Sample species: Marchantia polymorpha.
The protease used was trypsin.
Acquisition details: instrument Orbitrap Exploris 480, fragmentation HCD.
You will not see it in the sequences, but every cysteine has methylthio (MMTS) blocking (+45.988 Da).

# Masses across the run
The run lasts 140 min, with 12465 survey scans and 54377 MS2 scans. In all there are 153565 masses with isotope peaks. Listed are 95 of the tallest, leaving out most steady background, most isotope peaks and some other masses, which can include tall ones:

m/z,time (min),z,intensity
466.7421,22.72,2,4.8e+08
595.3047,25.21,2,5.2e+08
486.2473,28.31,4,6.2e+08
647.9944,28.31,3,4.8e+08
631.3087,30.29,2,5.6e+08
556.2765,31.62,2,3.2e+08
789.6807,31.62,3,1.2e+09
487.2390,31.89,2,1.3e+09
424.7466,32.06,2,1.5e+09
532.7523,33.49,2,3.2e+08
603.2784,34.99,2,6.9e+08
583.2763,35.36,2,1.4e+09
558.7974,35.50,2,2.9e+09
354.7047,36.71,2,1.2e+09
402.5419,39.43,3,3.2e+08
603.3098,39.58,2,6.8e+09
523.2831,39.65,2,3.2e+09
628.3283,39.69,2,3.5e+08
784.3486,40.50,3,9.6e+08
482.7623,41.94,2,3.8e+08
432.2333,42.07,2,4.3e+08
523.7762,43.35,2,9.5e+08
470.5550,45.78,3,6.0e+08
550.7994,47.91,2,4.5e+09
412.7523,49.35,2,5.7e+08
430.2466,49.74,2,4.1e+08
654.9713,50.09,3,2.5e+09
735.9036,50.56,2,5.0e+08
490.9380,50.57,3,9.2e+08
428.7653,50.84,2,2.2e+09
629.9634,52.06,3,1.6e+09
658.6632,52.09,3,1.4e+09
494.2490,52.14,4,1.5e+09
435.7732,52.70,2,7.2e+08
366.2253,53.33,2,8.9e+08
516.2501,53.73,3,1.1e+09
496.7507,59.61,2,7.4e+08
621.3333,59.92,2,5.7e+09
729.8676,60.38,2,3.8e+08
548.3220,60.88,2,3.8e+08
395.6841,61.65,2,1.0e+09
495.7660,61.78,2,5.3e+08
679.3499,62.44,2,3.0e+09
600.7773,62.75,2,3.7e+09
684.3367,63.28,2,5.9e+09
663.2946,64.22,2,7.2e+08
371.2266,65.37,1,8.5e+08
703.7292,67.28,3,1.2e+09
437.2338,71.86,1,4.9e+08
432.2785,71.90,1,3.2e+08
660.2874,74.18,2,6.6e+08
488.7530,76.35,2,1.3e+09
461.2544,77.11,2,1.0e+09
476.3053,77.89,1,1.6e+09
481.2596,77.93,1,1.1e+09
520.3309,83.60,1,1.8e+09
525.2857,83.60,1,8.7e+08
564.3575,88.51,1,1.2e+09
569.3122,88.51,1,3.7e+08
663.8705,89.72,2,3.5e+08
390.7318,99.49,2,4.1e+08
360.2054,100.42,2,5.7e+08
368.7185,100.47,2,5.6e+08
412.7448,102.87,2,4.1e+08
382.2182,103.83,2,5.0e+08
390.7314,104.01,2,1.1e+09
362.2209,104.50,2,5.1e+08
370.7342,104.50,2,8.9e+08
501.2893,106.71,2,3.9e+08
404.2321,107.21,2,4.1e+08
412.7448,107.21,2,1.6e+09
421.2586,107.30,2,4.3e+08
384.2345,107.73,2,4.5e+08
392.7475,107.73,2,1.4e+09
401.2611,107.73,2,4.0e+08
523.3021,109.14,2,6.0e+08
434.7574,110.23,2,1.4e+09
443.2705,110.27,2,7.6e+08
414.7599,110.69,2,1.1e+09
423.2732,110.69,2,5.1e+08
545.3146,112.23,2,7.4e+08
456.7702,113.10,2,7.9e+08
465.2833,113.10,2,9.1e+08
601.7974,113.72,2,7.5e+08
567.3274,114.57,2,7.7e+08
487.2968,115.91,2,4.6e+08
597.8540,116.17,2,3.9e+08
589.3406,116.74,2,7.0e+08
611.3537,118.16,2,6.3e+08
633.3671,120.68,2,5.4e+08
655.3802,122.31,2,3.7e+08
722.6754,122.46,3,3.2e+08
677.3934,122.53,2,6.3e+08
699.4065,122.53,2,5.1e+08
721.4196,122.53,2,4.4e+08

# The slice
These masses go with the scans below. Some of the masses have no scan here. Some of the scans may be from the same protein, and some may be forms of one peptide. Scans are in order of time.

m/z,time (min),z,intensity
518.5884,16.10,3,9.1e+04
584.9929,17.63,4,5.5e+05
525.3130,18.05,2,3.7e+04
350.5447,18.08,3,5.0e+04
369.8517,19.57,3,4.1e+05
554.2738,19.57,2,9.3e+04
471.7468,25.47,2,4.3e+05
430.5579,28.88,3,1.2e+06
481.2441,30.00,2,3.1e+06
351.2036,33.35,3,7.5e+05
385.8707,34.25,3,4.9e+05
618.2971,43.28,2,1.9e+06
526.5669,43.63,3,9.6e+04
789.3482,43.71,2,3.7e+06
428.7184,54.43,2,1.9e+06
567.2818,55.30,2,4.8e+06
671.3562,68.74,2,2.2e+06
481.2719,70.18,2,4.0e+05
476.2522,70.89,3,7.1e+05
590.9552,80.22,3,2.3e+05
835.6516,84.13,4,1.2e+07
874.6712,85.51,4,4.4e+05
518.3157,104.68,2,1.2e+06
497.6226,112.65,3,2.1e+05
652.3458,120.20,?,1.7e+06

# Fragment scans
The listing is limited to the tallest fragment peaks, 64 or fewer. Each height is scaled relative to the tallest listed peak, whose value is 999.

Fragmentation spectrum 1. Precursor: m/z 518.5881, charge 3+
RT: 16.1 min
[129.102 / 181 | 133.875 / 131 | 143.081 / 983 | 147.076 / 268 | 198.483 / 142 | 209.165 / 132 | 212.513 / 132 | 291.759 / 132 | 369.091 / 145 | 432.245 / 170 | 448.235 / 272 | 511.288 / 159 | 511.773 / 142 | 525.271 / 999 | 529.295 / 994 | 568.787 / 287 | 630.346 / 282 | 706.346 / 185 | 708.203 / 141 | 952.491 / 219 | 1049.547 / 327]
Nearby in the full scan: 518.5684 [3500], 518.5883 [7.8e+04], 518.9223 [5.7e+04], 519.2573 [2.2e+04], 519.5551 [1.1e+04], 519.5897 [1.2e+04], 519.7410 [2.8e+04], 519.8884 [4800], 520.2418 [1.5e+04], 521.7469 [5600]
What it could be:
1) AASSTSPGHQTPPSTK [0.99]
Source protein: Uncharacterized protein (AXG93_1335s1350, A0A176W7E2)
Identified fragments: 129.102 -> y1-H2O; 143.081 -> b2; 432.245 -> y4; 448.235 -> y8^2; 511.288 -> y5-H2O; 525.271 -> y10^2; 529.295 -> y5; 568.787 -> y11^2; 630.346 -> y6; 706.346 -> y14^2; 952.491 -> y9; 1049.547 -> y10

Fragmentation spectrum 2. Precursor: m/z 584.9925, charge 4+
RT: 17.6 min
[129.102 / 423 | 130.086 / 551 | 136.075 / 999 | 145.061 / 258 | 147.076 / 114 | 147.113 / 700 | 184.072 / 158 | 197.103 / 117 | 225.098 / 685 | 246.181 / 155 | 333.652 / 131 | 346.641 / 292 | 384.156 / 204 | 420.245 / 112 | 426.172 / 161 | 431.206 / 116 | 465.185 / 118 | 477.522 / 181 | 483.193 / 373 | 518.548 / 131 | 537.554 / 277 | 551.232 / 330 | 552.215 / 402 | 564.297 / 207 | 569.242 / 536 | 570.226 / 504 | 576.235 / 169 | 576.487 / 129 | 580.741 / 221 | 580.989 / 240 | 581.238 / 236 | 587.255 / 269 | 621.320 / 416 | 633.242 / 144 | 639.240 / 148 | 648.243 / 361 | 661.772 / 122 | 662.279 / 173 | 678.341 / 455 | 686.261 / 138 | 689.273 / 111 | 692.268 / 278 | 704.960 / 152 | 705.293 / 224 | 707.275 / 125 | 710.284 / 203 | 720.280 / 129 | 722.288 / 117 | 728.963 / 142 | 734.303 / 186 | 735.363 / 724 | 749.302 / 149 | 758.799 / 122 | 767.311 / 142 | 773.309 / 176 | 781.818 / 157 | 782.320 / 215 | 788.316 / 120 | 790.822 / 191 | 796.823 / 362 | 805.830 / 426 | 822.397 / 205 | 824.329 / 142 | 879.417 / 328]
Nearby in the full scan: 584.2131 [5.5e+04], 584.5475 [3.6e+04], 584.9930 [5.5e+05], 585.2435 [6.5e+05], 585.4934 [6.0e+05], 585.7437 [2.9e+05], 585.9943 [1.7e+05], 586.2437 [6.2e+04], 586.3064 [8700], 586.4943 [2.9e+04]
What it could be: no confident match

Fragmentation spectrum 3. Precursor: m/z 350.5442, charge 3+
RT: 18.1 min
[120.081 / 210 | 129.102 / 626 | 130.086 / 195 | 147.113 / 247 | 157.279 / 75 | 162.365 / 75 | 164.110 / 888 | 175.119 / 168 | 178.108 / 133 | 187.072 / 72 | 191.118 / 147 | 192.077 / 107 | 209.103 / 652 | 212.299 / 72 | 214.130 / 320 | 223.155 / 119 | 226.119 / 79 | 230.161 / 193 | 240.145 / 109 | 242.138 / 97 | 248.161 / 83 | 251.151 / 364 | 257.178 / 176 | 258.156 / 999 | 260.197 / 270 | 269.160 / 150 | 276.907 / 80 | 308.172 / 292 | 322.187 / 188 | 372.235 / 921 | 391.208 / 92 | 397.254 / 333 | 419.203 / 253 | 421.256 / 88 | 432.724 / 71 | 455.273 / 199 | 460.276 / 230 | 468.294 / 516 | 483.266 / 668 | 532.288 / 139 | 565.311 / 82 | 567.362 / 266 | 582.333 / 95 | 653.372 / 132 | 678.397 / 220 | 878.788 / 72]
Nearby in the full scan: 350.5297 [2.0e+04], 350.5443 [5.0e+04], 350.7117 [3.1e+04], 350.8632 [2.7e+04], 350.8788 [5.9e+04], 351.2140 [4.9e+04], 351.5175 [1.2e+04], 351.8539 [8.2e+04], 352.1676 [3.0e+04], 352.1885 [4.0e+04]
What it could be:
1) RTPQVAHLK [0.99]
Source protein: non-specific serine/threonine protein kinase (Mp_5g04500, A0AAF6BEX3)
Identified fragments: 129.102 -> y1-H2O; 130.086 -> y1-NH3; 147.113 -> y1; 178.108 -> b3^2; 230.161 -> a2; 240.145 -> b2-H2O; 242.138 -> b4^2; 258.156 -> b2; 260.197 -> y2; 308.172 -> internal VAH; 322.187 -> internal AHL; 397.254 -> y3; 421.256 -> internal VAHL; 455.273 -> a4; 468.294 -> y4; 483.266 -> b4; 565.311 -> b5-NH3; 567.362 -> y5; 582.333 -> b5; 653.372 -> b6; 678.397 -> y6-NH3

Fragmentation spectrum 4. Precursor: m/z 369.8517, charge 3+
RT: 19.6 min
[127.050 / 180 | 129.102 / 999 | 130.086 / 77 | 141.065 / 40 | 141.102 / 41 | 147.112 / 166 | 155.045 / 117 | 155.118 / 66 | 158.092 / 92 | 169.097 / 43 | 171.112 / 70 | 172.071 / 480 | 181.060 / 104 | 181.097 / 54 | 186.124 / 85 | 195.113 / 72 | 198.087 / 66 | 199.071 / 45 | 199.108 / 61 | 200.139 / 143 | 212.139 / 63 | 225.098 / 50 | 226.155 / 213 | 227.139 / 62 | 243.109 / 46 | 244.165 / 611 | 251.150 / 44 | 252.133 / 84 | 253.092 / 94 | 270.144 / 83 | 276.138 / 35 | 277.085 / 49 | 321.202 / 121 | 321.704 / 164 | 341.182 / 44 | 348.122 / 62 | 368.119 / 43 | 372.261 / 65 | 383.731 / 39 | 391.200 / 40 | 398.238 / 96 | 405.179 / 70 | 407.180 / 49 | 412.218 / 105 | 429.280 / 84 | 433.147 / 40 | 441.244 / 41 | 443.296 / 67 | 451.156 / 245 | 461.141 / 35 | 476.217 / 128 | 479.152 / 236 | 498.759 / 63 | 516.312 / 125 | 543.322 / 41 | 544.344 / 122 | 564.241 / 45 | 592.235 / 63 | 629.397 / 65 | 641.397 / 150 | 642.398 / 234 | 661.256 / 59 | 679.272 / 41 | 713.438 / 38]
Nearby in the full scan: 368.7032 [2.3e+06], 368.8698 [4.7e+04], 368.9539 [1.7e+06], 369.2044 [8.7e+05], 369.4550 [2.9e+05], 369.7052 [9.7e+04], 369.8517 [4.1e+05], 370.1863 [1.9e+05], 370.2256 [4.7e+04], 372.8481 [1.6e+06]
What it could be:
1) (-17.03)-QDDHLSGKPK [0.99]
Source protein: non-specific serine/threonine protein kinase (Mp_5g04500, A0AAF6BEX3)
Identified fragments: 129.102 -> y1-H2O; 130.086 -> y1-NH3; 147.112 -> y1; 199.071 -> a2; 226.155 -> y2-H2O; 227.139 -> y2-NH3; 244.165 -> y2; 368.119 -> internal DDH; 372.261 -> y3; 383.731 -> y7^2; 429.280 -> y4; 441.244 -> y8^2; 451.156 -> a4; 461.141 -> b4-H2O; 479.152 -> b4; 498.759 -> y9^2; 516.312 -> y5; 564.241 -> a5; 592.235 -> b5; 629.397 -> y6; 661.256 -> b6-H2O; 679.272 -> b6
Likely co-fragmented peptide: KM(+15.99)EALGNAPTAKPK/4 at m/z 368.70, with 276.138 -> b2; 405.179 -> b3; 443.296 -> y4; 476.217 -> b4; 544.344 -> y5; 641.397 -> y6

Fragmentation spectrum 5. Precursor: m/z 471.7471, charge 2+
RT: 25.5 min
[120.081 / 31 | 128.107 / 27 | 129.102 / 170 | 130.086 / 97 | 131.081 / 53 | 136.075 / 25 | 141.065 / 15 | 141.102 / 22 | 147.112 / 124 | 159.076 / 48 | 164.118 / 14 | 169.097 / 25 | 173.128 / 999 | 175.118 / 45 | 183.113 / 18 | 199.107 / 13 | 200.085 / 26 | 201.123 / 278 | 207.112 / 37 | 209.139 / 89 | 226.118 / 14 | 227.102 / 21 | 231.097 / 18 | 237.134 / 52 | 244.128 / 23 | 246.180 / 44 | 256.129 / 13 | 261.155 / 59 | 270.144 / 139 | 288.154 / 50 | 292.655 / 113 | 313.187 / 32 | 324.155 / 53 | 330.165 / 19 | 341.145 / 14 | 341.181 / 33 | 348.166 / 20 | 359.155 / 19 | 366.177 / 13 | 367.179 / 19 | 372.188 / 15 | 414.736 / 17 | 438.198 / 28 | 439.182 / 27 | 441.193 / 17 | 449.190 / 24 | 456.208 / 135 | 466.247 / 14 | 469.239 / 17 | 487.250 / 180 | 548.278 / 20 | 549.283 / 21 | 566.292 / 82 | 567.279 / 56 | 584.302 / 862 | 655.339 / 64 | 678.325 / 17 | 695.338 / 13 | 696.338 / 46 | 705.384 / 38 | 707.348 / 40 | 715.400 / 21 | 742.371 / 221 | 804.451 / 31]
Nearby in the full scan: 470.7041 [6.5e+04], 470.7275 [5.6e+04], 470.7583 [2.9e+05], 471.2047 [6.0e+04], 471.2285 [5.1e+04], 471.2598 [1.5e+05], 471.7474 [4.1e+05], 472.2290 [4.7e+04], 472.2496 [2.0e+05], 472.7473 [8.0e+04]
What it could be:
1) SLSAPPENK [0.99]
Source protein: Senescence domain-containing protein (Mp_7g01100, A0AAF6BUY2)
Identified fragments: 129.102 -> y1-H2O; 130.086 -> y1-NH3; 131.081 -> internal SA-CO; 141.065 -> internal SA-H2O; 141.102 -> internal AP-CO; 147.112 -> y1; 159.076 -> internal SA; 169.097 -> internal AP; 173.128 -> a2; 183.113 -> b2-H2O; 199.107 -> internal PE-CO; 201.123 -> b2; 227.102 -> internal PE; 244.128 -> y4^2; 256.129 -> internal SAP; 261.155 -> y2; 270.144 -> b3-H2O; 288.154 -> b3; 292.655 -> y5^2; 324.155 -> internal PPE; 341.145 -> internal PEN; 341.181 -> b4-H2O; 372.188 -> y3-H2O; 438.198 -> internal PPEN; 469.239 -> y4-H2O; 487.250 -> y4; 566.292 -> y5-H2O; 567.279 -> y5-NH3; 584.302 -> y5; 655.339 -> y6; 742.371 -> y7

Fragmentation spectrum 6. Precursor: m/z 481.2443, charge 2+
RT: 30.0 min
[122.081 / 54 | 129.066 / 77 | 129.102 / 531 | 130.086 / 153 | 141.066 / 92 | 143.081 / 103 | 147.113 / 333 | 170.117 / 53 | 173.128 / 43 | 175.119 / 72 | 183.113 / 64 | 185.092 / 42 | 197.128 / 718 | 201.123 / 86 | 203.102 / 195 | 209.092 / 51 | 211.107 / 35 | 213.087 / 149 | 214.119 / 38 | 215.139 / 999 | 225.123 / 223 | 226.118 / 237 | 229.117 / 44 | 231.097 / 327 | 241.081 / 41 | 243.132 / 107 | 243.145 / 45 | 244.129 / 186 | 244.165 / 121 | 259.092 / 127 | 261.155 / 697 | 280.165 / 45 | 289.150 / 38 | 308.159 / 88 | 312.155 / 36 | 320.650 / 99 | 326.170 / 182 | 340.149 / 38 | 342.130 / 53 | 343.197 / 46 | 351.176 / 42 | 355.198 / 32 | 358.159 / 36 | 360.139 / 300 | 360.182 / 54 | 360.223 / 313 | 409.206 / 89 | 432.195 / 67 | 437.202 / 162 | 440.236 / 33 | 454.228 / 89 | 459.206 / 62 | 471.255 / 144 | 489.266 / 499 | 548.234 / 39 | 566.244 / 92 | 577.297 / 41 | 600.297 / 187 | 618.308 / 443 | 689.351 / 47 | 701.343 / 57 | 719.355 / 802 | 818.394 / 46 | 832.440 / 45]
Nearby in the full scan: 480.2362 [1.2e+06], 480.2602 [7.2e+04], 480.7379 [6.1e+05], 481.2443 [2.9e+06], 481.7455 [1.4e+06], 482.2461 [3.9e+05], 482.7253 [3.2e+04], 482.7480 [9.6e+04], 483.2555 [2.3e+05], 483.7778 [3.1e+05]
What it could be:
1) ELTEEVNK [0.99]
Source protein: Senescence domain-containing protein (Mp_7g01100, A0AAF6BUY2)
Identified fragments: 129.102 -> y1-H2O; 130.086 -> y1-NH3; 147.113 -> y1; 201.123 -> internal EV-CO; 203.102 -> internal TE-CO; 211.107 -> internal EV-H2O; 213.087 -> internal TE-H2O; 214.119 -> internal VN; 215.139 -> a2; 225.123 -> b2-H2O; 229.117 -> internal EV; 231.097 -> internal TE; 241.081 -> internal EE-H2O; 243.132 -> b2; 243.145 -> y2-H2O; 244.129 -> y2-NH3; 259.092 -> internal EE; 261.155 -> y2; 326.170 -> b3-H2O; 340.149 -> internal EEV-H2O; 342.130 -> internal TEE-H2O; 343.197 -> y3-NH3; 351.176 -> y6-H2O^2; 358.159 -> internal EEV; 360.139 -> internal TEE; 360.182 -> y6^2; 360.223 -> y3; 459.206 -> internal TEEV; 471.255 -> y4-H2O; 489.266 -> y4; 600.297 -> y5-H2O; 618.308 -> y5; 719.355 -> y6; 832.440 -> y7

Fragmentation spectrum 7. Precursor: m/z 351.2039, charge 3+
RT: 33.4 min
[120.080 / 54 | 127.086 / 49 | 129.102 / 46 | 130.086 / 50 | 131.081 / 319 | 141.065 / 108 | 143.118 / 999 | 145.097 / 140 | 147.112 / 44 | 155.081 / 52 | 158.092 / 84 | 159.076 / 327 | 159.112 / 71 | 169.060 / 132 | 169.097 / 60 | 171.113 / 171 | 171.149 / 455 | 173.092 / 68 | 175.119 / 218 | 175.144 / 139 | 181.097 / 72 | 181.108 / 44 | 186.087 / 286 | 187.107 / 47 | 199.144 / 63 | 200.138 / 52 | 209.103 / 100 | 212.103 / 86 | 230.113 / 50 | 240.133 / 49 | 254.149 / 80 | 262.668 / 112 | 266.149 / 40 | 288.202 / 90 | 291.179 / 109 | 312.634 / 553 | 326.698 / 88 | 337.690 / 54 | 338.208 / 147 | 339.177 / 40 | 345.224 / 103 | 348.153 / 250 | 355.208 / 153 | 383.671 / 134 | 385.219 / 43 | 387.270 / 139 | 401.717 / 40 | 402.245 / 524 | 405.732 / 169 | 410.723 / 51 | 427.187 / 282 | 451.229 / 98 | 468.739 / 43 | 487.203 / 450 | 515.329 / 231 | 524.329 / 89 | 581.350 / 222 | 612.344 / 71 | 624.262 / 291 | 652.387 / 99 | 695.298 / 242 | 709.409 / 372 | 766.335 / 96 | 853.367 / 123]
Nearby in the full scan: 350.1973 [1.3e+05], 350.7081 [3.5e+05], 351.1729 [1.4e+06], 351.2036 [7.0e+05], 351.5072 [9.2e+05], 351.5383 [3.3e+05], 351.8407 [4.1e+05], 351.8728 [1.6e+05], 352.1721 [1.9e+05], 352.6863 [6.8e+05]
What it could be:
1) GIATGAGHVIR [0.99]
Source protein: Senescence domain-containing protein (Mp_7g01100, A0AAF6BUY2)
Identified fragments: 143.118 -> a2; 158.092 -> y1-NH3; 171.113 -> b2; 175.119 -> y1; 186.087 -> internal GAG; 212.103 -> internal ATG-H2O; 230.113 -> internal ATG; 262.668 -> y4^2; 288.202 -> y2; 291.179 -> y5^2; 326.698 -> y6^2; 355.208 -> y7^2; 387.270 -> y3; 405.732 -> y8^2; 524.329 -> y4; 581.350 -> y5; 652.387 -> y6; 709.409 -> y7

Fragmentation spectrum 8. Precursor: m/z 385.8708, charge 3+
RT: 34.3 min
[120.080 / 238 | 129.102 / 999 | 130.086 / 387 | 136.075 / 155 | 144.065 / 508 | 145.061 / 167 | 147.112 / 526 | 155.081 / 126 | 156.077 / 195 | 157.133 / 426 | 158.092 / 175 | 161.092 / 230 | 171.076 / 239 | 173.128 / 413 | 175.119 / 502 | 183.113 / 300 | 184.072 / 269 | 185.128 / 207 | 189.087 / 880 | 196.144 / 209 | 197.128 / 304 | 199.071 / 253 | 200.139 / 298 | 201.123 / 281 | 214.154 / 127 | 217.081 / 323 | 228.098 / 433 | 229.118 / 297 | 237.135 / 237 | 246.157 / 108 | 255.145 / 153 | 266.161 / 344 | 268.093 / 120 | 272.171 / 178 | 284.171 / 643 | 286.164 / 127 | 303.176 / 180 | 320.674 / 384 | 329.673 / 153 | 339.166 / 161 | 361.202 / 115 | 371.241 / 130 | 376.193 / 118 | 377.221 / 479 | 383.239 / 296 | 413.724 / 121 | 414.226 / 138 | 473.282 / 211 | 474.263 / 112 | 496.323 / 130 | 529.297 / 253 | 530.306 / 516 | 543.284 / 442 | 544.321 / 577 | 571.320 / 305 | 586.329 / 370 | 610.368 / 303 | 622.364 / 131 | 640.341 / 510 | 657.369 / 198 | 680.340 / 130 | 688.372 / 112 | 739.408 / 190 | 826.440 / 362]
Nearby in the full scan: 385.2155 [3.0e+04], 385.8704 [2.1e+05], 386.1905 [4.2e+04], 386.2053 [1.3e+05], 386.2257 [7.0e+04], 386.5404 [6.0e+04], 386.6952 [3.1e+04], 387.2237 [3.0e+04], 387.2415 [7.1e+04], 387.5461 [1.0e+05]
What it could be:
1) LDTSENIVHK [0.99]
Source protein: Uncharacterized protein (Mp_4g08550, A0AAF6B7T0)
Identified fragments: 129.102 -> y1-H2O; 130.086 -> y1-NH3; 147.112 -> y1; 201.123 -> a2; 229.118 -> b2; 266.161 -> y2-H2O; 284.171 -> y2; 361.202 -> y6-H2O^2; 383.239 -> y3; 413.724 -> y7^2; 496.323 -> y4; 610.368 -> y5; 739.408 -> y6; 826.440 -> y7

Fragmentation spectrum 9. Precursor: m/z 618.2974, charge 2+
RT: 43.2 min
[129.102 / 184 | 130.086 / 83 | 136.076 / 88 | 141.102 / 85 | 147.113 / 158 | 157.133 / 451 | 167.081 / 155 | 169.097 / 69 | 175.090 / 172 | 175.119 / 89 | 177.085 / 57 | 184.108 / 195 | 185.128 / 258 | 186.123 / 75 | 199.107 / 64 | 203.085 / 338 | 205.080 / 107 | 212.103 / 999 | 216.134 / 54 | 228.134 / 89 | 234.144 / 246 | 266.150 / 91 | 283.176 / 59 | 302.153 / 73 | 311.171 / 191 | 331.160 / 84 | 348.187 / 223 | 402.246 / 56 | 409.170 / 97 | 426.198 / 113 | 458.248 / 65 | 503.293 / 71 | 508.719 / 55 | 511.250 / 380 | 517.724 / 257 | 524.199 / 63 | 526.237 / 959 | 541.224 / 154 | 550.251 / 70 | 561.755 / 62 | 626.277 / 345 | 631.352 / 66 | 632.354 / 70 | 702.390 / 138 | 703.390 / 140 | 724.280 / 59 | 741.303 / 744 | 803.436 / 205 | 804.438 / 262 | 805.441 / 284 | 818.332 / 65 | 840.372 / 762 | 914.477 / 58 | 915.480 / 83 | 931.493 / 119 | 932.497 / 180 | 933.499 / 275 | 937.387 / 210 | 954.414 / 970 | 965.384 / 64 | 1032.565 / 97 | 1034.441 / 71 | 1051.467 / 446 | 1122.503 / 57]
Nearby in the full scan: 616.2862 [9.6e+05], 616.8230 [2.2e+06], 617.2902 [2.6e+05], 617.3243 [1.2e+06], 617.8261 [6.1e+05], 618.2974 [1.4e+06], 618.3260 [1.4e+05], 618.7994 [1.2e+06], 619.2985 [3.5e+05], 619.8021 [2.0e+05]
What it could be:
1) IAPNVDDYNSK [0.99]
Source protein: Senescence domain-containing protein (Mp_7g01100, A0AAF6BUY2)
Identified fragments: 129.102 -> y1-H2O; 130.086 -> y1-NH3; 136.076 -> imm. Y; 141.102 -> internal AP-CO; 147.113 -> y1; 157.133 -> a2; 169.097 -> internal AP; 184.108 -> internal PN-CO; 185.128 -> b2; 212.103 -> internal PN; 216.134 -> y2-H2O; 234.144 -> y2; 311.171 -> internal PNV; 331.160 -> y3-NH3; 348.187 -> y3; 426.198 -> internal PNVD; 511.250 -> y4; 517.724 -> y9-NH3^2; 526.237 -> y9^2; 541.224 -> internal PNVDD; 561.755 -> y10^2; 626.277 -> y5; 724.280 -> y6-NH3; 741.303 -> y6; 840.372 -> y7; 937.387 -> y8-NH3; 954.414 -> y8; 1034.441 -> y9-NH3; 1051.467 -> y9; 1122.503 -> y10

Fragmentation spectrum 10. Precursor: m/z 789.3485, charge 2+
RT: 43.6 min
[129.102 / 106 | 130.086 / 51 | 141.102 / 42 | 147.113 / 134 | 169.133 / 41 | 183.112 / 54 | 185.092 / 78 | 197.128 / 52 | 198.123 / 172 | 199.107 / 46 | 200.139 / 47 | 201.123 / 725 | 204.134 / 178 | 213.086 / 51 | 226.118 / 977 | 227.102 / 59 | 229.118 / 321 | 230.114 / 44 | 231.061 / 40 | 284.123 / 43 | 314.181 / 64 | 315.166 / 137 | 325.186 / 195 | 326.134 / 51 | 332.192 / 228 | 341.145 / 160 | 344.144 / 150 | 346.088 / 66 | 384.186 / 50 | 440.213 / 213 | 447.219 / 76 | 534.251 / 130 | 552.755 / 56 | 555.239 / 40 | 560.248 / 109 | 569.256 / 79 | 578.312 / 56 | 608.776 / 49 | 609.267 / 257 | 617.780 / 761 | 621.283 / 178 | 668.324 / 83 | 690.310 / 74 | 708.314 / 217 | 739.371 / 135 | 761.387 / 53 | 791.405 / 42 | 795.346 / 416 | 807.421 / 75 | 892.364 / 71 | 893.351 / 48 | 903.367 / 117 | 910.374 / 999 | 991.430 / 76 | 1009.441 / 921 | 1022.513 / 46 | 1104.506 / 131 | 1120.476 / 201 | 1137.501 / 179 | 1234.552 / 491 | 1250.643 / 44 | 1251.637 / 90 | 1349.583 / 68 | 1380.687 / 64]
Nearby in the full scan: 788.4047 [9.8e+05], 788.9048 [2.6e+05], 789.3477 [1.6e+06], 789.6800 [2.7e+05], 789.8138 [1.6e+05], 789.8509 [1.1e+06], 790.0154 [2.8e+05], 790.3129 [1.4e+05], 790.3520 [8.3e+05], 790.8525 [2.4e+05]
What it could be:
1) DLDPQVDSSSSDQGK [0.99]
Source protein: Senescence domain-containing protein (Mp_7g01100, A0AAF6BUY2)
Identified fragments: 129.102 -> y1-H2O; 130.086 -> y1-NH3; 147.113 -> y1; 185.092 -> internal DP-CO; 198.123 -> internal PQ-CO; 201.123 -> a2; 204.134 -> y2; 213.086 -> internal DP; 226.118 -> internal PQ; 229.118 -> b2; 314.181 -> y3-H2O; 315.166 -> y3-NH3; 325.186 -> internal PQV; 326.134 -> b3-H2O; 332.192 -> y3; 341.145 -> internal DPQ; 344.144 -> b3; 440.213 -> internal DPQV; 447.219 -> y4; 534.251 -> y5; 560.248 -> y11-H2O^2; 569.256 -> b5; 608.776 -> y12-H2O^2; 609.267 -> y12-NH3^2; 617.780 -> y12^2; 621.283 -> y6; 668.324 -> b6; 690.310 -> y7-H2O; 708.314 -> y7; 795.346 -> y8; 892.364 -> y9-H2O; 893.351 -> y9-NH3; 910.374 -> y9; 991.430 -> y10-H2O; 1009.441 -> y10; 1120.476 -> y11-NH3; 1137.501 -> y11; 1234.552 -> y12; 1349.583 -> y13

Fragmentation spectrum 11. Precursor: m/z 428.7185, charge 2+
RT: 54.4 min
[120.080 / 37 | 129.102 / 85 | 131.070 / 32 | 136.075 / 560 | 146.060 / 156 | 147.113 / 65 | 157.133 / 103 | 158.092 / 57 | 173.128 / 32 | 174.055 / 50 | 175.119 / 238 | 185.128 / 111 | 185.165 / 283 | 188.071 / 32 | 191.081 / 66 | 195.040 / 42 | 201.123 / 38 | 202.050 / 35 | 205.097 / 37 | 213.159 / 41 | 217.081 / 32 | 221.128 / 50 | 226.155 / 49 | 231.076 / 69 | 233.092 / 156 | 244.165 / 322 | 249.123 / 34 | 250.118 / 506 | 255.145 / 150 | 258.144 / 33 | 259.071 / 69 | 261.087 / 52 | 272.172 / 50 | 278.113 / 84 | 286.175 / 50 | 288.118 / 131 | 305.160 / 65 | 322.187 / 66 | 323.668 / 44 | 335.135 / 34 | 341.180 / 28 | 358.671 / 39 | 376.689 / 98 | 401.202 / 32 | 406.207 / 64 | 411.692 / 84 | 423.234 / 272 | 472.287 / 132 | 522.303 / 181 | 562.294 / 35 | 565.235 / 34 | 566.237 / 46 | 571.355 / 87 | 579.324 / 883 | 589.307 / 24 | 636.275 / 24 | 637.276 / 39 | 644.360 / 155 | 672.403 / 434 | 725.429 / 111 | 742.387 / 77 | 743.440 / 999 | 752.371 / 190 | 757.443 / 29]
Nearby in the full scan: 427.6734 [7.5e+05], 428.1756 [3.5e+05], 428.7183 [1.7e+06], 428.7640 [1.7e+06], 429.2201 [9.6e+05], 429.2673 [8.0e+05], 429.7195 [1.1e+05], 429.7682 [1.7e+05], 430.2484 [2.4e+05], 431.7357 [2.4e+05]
What it could be:
1) NYGVTFR [0.99]
Source protein: Senescence domain-containing protein (Mp_7g01100, A0AAF6BUY2)
Identified fragments: 120.080 -> imm. F; 136.075 -> imm. Y; 158.092 -> y1-NH3; 175.119 -> y1; 250.118 -> a2; 258.144 -> internal GVT; 261.087 -> b2-NH3; 278.113 -> b2; 305.160 -> y2-NH3; 322.187 -> y2; 335.135 -> b3; 406.207 -> y3-NH3; 423.234 -> y3; 522.303 -> y4; 562.294 -> y5-NH3; 579.324 -> y5; 742.387 -> y6

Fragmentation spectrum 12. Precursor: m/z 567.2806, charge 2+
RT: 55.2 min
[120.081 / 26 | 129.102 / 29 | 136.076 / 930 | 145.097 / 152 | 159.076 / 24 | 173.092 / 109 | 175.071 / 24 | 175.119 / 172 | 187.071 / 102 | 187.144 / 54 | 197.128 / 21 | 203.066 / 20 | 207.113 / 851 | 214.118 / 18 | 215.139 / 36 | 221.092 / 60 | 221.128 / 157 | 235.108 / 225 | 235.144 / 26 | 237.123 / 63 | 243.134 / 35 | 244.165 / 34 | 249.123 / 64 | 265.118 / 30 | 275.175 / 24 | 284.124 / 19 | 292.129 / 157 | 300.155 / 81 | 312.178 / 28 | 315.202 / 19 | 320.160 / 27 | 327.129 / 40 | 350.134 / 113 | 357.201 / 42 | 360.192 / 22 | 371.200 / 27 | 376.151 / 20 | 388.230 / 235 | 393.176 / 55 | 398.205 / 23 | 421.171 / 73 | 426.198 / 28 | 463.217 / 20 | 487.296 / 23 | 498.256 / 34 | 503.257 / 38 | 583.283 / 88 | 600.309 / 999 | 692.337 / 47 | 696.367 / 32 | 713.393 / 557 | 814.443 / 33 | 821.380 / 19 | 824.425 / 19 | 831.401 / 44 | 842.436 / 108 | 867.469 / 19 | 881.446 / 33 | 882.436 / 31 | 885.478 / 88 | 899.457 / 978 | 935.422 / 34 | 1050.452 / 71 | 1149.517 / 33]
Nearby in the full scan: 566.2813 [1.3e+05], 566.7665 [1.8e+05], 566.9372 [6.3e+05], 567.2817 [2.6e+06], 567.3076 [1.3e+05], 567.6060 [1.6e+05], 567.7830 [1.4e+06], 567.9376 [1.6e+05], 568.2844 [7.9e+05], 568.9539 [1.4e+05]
What it could be:
1) AYGELPDNVR [0.99]
Source protein: Eukaryotic translation initiation factor 4C (AXG93_402s1340, A0A176WDN5)
Identified fragments: 136.076 -> imm. Y; 159.076 -> internal GE-CO; 175.119 -> y1; 187.071 -> internal GE; 207.113 -> a2; 214.118 -> internal NV; 215.139 -> internal EL-CO; 221.092 -> internal YG; 235.108 -> b2; 243.134 -> internal EL; 292.129 -> b3; 300.155 -> internal GEL; 327.129 -> internal PDN; 350.134 -> internal YGE; 357.201 -> y6^2; 371.200 -> y3-NH3; 388.230 -> y3; 393.176 -> a4; 421.171 -> b4; 426.198 -> internal PDNV; 463.217 -> internal YGEL; 503.257 -> y4; 583.283 -> y5-NH3; 600.309 -> y5; 696.367 -> y6-NH3; 713.393 -> y6; 824.425 -> y7-H2O; 842.436 -> y7; 881.446 -> y8-H2O; 882.436 -> y8-NH3; 899.457 -> y8

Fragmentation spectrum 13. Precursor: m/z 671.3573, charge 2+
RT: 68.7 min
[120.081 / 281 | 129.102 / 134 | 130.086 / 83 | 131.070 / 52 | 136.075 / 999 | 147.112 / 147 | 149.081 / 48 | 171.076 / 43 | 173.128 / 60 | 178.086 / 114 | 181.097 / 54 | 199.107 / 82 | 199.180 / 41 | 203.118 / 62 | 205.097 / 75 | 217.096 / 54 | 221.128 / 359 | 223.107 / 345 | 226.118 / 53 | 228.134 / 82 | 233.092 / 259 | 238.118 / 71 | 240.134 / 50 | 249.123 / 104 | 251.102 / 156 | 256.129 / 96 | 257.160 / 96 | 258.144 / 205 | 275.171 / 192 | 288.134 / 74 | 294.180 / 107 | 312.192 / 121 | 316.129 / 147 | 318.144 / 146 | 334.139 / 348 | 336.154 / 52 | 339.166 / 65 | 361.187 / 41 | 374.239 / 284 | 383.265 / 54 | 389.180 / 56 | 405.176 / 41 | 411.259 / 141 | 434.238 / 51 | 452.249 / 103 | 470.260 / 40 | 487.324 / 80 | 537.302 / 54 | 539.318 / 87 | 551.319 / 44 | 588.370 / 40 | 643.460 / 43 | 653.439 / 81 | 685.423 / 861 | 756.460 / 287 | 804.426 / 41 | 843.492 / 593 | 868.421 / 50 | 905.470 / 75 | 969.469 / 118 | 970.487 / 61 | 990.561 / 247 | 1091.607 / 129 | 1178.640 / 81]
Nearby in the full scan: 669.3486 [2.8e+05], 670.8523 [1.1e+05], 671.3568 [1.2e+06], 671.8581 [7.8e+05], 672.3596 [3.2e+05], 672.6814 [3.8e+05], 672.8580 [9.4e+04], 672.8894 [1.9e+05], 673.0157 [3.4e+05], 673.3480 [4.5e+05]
What it could be:
1) YSTFSAPTIVQK [0.99]
Source protein: Senescence domain-containing protein (Mp_7g01100, A0AAF6BUY2)
Identified fragments: 120.081 -> imm. F; 129.102 -> y1-H2O; 130.086 -> y1-NH3; 136.075 -> imm. Y; 147.112 -> y1; 181.097 -> internal PT-H2O; 199.107 -> internal PT; 221.128 -> internal TF-CO; 223.107 -> a2; 228.134 -> internal VQ; 233.092 -> b2-H2O; 238.118 -> internal SAP-H2O; 249.123 -> internal TF; 251.102 -> b2; 256.129 -> internal SAP; 257.160 -> y2-H2O; 258.144 -> y2-NH3; 275.171 -> y2; 294.180 -> internal PTI-H2O; 312.192 -> internal PTI; 318.144 -> internal STF-H2O; 334.139 -> b3-H2O; 336.154 -> internal STF; 374.239 -> y3; 411.259 -> internal PTIV; 487.324 -> y4; 537.302 -> y10-H2O^2; 539.318 -> internal PTIVQ; 588.370 -> y5; 685.423 -> y6; 756.460 -> y7; 843.492 -> y8; 990.561 -> y9; 1091.607 -> y10; 1178.640 -> y11

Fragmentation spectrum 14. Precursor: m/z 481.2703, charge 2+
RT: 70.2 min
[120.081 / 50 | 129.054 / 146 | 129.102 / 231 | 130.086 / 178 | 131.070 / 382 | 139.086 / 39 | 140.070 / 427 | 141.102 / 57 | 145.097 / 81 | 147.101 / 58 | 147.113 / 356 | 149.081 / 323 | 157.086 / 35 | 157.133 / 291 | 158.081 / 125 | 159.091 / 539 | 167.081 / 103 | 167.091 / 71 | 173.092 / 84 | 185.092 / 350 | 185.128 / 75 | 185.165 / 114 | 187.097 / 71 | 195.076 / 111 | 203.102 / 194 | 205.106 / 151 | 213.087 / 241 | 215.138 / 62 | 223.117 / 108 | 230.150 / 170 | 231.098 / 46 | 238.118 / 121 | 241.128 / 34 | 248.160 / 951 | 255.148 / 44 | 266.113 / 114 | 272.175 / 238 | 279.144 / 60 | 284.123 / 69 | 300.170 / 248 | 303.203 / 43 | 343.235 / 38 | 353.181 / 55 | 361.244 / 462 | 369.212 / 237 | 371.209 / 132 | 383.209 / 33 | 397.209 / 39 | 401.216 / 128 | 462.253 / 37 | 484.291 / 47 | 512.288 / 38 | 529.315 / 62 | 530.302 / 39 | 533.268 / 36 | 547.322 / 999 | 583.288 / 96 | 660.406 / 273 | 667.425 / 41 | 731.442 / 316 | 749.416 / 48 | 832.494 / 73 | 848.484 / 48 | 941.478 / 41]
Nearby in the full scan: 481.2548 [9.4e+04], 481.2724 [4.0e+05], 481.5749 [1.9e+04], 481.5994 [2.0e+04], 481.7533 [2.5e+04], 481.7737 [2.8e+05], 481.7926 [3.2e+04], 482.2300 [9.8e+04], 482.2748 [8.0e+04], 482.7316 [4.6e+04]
What it could be:
1) ETAIWLTK [0.99]
Source protein: non-specific serine/threonine protein kinase (Mp_5g04500, A0AAF6BEX3)
Identified fragments: 129.102 -> y1-H2O; 130.086 -> y1-NH3; 145.097 -> internal TA-CO; 147.113 -> y1; 157.133 -> internal AI-CO; 159.091 -> imm. W; 173.092 -> internal TA; 185.128 -> internal AI; 203.102 -> a2; 213.087 -> b2-H2O; 215.138 -> internal LT; 230.150 -> y2-H2O; 231.098 -> b2; 248.160 -> y2; 272.175 -> internal IW-CO; 284.123 -> b3-H2O; 300.170 -> internal IW; 343.235 -> y3-H2O; 361.244 -> y3; 371.209 -> internal AIW; 383.209 -> internal WLT-H2O; 397.209 -> b4-H2O; 401.216 -> internal WLT; 484.291 -> internal AIWL; 529.315 -> y4-H2O; 547.322 -> y4; 583.288 -> b5-H2O; 660.406 -> y5; 731.442 -> y6; 832.494 -> y7

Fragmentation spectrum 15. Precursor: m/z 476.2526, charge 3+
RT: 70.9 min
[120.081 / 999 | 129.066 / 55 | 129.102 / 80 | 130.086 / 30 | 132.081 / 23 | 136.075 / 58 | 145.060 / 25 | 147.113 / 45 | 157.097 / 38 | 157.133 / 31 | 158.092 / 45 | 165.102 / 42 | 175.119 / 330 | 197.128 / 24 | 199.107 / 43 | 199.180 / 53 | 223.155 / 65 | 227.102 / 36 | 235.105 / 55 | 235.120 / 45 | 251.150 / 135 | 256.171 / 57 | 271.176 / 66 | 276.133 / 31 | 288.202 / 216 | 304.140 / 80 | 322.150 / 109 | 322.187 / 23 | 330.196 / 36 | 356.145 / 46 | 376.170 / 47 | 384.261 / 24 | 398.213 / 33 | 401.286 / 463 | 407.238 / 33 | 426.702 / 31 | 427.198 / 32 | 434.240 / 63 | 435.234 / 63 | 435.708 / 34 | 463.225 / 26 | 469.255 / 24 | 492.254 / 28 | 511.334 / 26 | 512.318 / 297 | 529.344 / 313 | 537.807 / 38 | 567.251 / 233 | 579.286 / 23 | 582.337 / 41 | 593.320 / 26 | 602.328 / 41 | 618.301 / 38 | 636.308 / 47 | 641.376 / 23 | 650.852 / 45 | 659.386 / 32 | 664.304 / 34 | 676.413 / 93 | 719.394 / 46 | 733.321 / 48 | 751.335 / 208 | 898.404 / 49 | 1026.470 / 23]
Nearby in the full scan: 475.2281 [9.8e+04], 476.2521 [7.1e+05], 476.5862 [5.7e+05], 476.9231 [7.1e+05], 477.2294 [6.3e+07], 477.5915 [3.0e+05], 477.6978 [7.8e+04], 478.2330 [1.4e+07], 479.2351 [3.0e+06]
What it could be:
1) SPHLGSGDFQLIR [0.99]
Source protein: Senescence domain-containing protein (Mp_7g01100, A0AAF6BUY2)
Identified fragments: 120.081 -> imm. F; 145.060 -> internal GS; 157.097 -> a2; 158.092 -> y1-NH3; 175.119 -> y1; 223.155 -> internal HL-CO; 235.120 -> internal PH; 251.150 -> internal HL; 271.176 -> y2-NH3; 276.133 -> internal FQ; 288.202 -> y2; 304.140 -> b3-H2O; 322.150 -> b3; 330.196 -> y5-NH3^2; 376.170 -> b8^2; 384.261 -> y3-NH3; 401.286 -> y3; 407.238 -> a4; 435.234 -> b4; 492.254 -> b5; 511.334 -> y4-H2O; 512.318 -> y4-NH3; 529.344 -> y4; 579.286 -> b6; 618.301 -> b7-H2O; 636.308 -> b7; 659.386 -> y5-NH3; 676.413 -> y5; 733.321 -> b8-H2O; 751.335 -> b8; 898.404 -> b9; 1026.470 -> b10

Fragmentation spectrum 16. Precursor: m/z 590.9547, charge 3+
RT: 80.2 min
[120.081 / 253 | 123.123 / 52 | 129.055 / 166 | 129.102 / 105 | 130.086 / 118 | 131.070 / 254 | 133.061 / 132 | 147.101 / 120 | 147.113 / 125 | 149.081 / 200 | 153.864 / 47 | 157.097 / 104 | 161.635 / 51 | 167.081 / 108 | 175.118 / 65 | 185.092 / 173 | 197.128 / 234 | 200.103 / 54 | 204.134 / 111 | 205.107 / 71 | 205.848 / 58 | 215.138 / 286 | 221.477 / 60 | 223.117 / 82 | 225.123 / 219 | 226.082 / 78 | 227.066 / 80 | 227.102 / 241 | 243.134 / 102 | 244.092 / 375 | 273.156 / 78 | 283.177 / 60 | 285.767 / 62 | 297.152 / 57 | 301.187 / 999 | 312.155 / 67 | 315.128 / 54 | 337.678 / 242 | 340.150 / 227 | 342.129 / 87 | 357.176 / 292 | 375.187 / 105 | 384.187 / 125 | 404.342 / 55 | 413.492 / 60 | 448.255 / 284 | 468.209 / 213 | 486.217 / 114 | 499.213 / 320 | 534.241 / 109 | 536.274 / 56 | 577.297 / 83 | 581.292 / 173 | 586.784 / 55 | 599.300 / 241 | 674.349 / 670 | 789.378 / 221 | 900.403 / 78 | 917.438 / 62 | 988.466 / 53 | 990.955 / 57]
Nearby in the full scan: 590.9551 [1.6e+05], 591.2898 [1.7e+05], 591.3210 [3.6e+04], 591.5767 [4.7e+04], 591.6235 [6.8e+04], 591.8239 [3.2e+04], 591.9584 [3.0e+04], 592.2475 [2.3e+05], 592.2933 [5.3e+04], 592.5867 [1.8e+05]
What it could be:
1) ELDQLPSAQDPEFPGK [0.99]
Source protein: Senescence domain-containing protein (Mp_7g01100, A0AAF6BUY2)
Identified fragments: 120.081 -> imm. F; 129.102 -> y1-H2O; 130.086 -> y1-NH3; 147.113 -> y1; 157.097 -> internal PS-CO; 167.081 -> internal PS-H2O; 185.092 -> internal PS; 200.103 -> internal AQ; 204.134 -> y2; 215.138 -> a2; 225.123 -> b2-H2O; 227.102 -> internal PE; 243.134 -> b2; 244.092 -> internal DQ; 283.177 -> y3-H2O; 301.187 -> y3; 315.128 -> internal AQD; 337.678 -> y6^2; 340.150 -> b3-H2O; 342.129 -> internal DPE; 357.176 -> internal LDQ; 384.187 -> internal PSAQ; 448.255 -> y4; 468.209 -> b4-H2O; 486.217 -> b4; 499.213 -> internal PSAQD; 577.297 -> y5; 581.292 -> b5-H2O; 586.784 -> y11^2; 599.300 -> b5; 674.349 -> y6; 789.378 -> y7; 900.403 -> y8-NH3; 917.438 -> y8; 988.466 -> y9

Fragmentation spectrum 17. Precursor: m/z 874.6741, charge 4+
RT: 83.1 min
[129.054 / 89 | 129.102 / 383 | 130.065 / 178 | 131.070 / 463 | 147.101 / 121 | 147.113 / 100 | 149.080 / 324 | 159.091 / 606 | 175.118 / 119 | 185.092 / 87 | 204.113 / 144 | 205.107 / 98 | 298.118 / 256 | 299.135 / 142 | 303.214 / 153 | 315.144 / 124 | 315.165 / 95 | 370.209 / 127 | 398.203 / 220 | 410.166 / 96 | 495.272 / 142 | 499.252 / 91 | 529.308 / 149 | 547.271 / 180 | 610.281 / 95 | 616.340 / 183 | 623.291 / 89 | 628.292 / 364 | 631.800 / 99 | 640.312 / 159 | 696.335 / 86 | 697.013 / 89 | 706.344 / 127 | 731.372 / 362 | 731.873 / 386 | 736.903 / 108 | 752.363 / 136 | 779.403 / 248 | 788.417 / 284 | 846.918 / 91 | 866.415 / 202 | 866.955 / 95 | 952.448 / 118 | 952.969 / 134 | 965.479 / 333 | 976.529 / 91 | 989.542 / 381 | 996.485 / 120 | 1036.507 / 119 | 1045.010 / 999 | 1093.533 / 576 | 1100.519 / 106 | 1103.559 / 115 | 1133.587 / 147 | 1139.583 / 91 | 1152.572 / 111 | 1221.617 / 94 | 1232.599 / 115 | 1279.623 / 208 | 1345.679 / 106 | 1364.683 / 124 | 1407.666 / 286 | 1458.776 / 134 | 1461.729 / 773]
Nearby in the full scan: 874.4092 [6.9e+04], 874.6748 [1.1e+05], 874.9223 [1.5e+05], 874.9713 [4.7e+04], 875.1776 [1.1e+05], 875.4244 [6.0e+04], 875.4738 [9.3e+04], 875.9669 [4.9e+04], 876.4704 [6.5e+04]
What it could be: unassigned

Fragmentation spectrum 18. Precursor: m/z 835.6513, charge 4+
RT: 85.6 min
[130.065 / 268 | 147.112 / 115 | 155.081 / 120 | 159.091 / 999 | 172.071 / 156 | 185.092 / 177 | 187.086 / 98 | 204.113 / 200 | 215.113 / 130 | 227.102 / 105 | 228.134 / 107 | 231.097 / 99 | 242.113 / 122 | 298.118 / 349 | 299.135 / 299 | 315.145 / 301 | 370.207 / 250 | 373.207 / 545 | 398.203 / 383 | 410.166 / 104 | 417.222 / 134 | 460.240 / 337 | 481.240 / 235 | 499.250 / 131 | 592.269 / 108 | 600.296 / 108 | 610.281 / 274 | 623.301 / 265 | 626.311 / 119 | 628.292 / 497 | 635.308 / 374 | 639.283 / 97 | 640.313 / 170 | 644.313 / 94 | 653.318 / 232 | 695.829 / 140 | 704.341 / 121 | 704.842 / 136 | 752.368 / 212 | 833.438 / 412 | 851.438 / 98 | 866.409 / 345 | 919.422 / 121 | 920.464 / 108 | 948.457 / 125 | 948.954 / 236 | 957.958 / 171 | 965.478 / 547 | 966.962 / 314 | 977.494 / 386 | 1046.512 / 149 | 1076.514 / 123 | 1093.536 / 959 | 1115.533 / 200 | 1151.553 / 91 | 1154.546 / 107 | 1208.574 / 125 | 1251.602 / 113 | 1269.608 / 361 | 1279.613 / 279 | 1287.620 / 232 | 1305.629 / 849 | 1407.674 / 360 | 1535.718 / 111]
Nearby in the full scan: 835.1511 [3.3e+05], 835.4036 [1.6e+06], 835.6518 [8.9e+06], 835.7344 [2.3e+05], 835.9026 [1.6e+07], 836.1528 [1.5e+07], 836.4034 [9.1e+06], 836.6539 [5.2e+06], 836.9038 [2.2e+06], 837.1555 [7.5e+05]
What it could be: no peptide assigned

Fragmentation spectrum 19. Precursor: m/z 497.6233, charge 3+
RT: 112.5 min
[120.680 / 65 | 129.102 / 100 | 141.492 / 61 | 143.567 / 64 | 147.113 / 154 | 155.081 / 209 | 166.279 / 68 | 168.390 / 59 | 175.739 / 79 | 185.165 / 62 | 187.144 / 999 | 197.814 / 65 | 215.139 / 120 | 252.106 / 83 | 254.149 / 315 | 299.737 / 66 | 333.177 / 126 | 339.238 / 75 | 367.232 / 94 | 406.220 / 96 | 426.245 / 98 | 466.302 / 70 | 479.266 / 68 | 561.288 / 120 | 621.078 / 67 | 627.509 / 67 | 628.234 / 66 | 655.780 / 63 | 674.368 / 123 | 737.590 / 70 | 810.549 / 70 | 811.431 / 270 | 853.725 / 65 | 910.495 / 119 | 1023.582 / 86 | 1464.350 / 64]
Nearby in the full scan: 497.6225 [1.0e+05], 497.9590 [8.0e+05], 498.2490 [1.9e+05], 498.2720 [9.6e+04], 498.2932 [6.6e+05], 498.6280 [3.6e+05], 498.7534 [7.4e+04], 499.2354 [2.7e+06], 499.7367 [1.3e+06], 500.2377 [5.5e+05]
What it could be:
1) TIPGVIVHLIDGEK [0.99]
Source protein: Senescence domain-containing protein (Mp_7g01100, A0AAF6BUY2)
Identified fragments: 129.102 -> y1-H2O; 147.113 -> y1; 155.081 -> internal PG; 187.144 -> a2; 215.139 -> b2; 254.149 -> internal PGV; 333.177 -> y3; 367.232 -> internal IPGV; 406.220 -> y7^2; 426.245 -> y12^3; 466.302 -> internal PGVIV; 561.288 -> y5; 674.368 -> y6; 811.431 -> y7; 910.495 -> y8; 1023.582 -> y9

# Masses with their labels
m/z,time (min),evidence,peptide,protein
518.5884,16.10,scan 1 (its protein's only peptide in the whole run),AASSTSPGHQTPPSTK,Uncharacterized protein (A0A176W7E2) (rests on one peptide)
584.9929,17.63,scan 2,unassigned,-
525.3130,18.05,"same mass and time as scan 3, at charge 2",RTPQVAHLK,non-specific serine/threonine protein kinase (A0AAF6BEX3)
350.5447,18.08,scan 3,RTPQVAHLK,non-specific serine/threonine protein kinase (A0AAF6BEX3)
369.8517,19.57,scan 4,(-17.03)-QDDHLSGKPK,non-specific serine/threonine protein kinase (A0AAF6BEX3)
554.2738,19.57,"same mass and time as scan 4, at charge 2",(-17.03)-QDDHLSGKPK,non-specific serine/threonine protein kinase (A0AAF6BEX3)
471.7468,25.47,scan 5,SLSAPPENK,Senescence domain-containing protein (A0AAF6BUY2)
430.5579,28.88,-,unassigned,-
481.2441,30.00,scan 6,ELTEEVNK,Senescence domain-containing protein (A0AAF6BUY2)
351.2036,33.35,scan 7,GIATGAGHVIR,Senescence domain-containing protein (A0AAF6BUY2)
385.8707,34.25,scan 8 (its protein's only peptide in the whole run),LDTSENIVHK,Uncharacterized protein (A0AAF6B7T0) (rests on one peptide)
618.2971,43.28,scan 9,IAPNVDDYNSK,Senescence domain-containing protein (A0AAF6BUY2)
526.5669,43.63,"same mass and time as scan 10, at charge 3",DLDPQVDSSSSDQGK,Senescence domain-containing protein (A0AAF6BUY2)
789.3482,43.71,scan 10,DLDPQVDSSSSDQGK,Senescence domain-containing protein (A0AAF6BUY2)
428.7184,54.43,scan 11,NYGVTFR,Senescence domain-containing protein (A0AAF6BUY2)
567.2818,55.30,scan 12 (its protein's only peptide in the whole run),AYGELPDNVR,Eukaryotic translation initiation factor 4C (A0A176WDN5) (rests on one peptide)
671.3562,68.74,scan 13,YSTFSAPTIVQK,Senescence domain-containing protein (A0AAF6BUY2)
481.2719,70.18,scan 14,ETAIWLTK,non-specific serine/threonine protein kinase (A0AAF6BEX3)
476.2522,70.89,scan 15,SPHLGSGDFQLIR,Senescence domain-containing protein (A0AAF6BUY2)
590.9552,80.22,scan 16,ELDQLPSAQDPEFPGK,Senescence domain-containing protein (A0AAF6BUY2)
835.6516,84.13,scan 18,unassigned,-
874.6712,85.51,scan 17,unassigned,-
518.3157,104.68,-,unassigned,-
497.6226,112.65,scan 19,TIPGVIVHLIDGEK,Senescence domain-containing protein (A0AAF6BUY2)
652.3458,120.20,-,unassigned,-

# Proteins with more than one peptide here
- Scans 3, 4 and 14: 3 peptides of non-specific serine/threonine protein kinase (Mp_5g04500, A0AAF6BEX3). These scans cover residues 442-450, 476-485 and 890-897 of its 921 residues.
- Scans 5, 6, 7, 9, 10, 11, 13, 15, 16 and 19: 10 peptides of Senescence domain-containing protein (Mp_7g01100, A0AAF6BUY2). These scans cover residues 83-91, 118-144, 189-203, 219-225, 246-257, 265-280, 306-316, 320-330 and 464-471 of its 515 residues.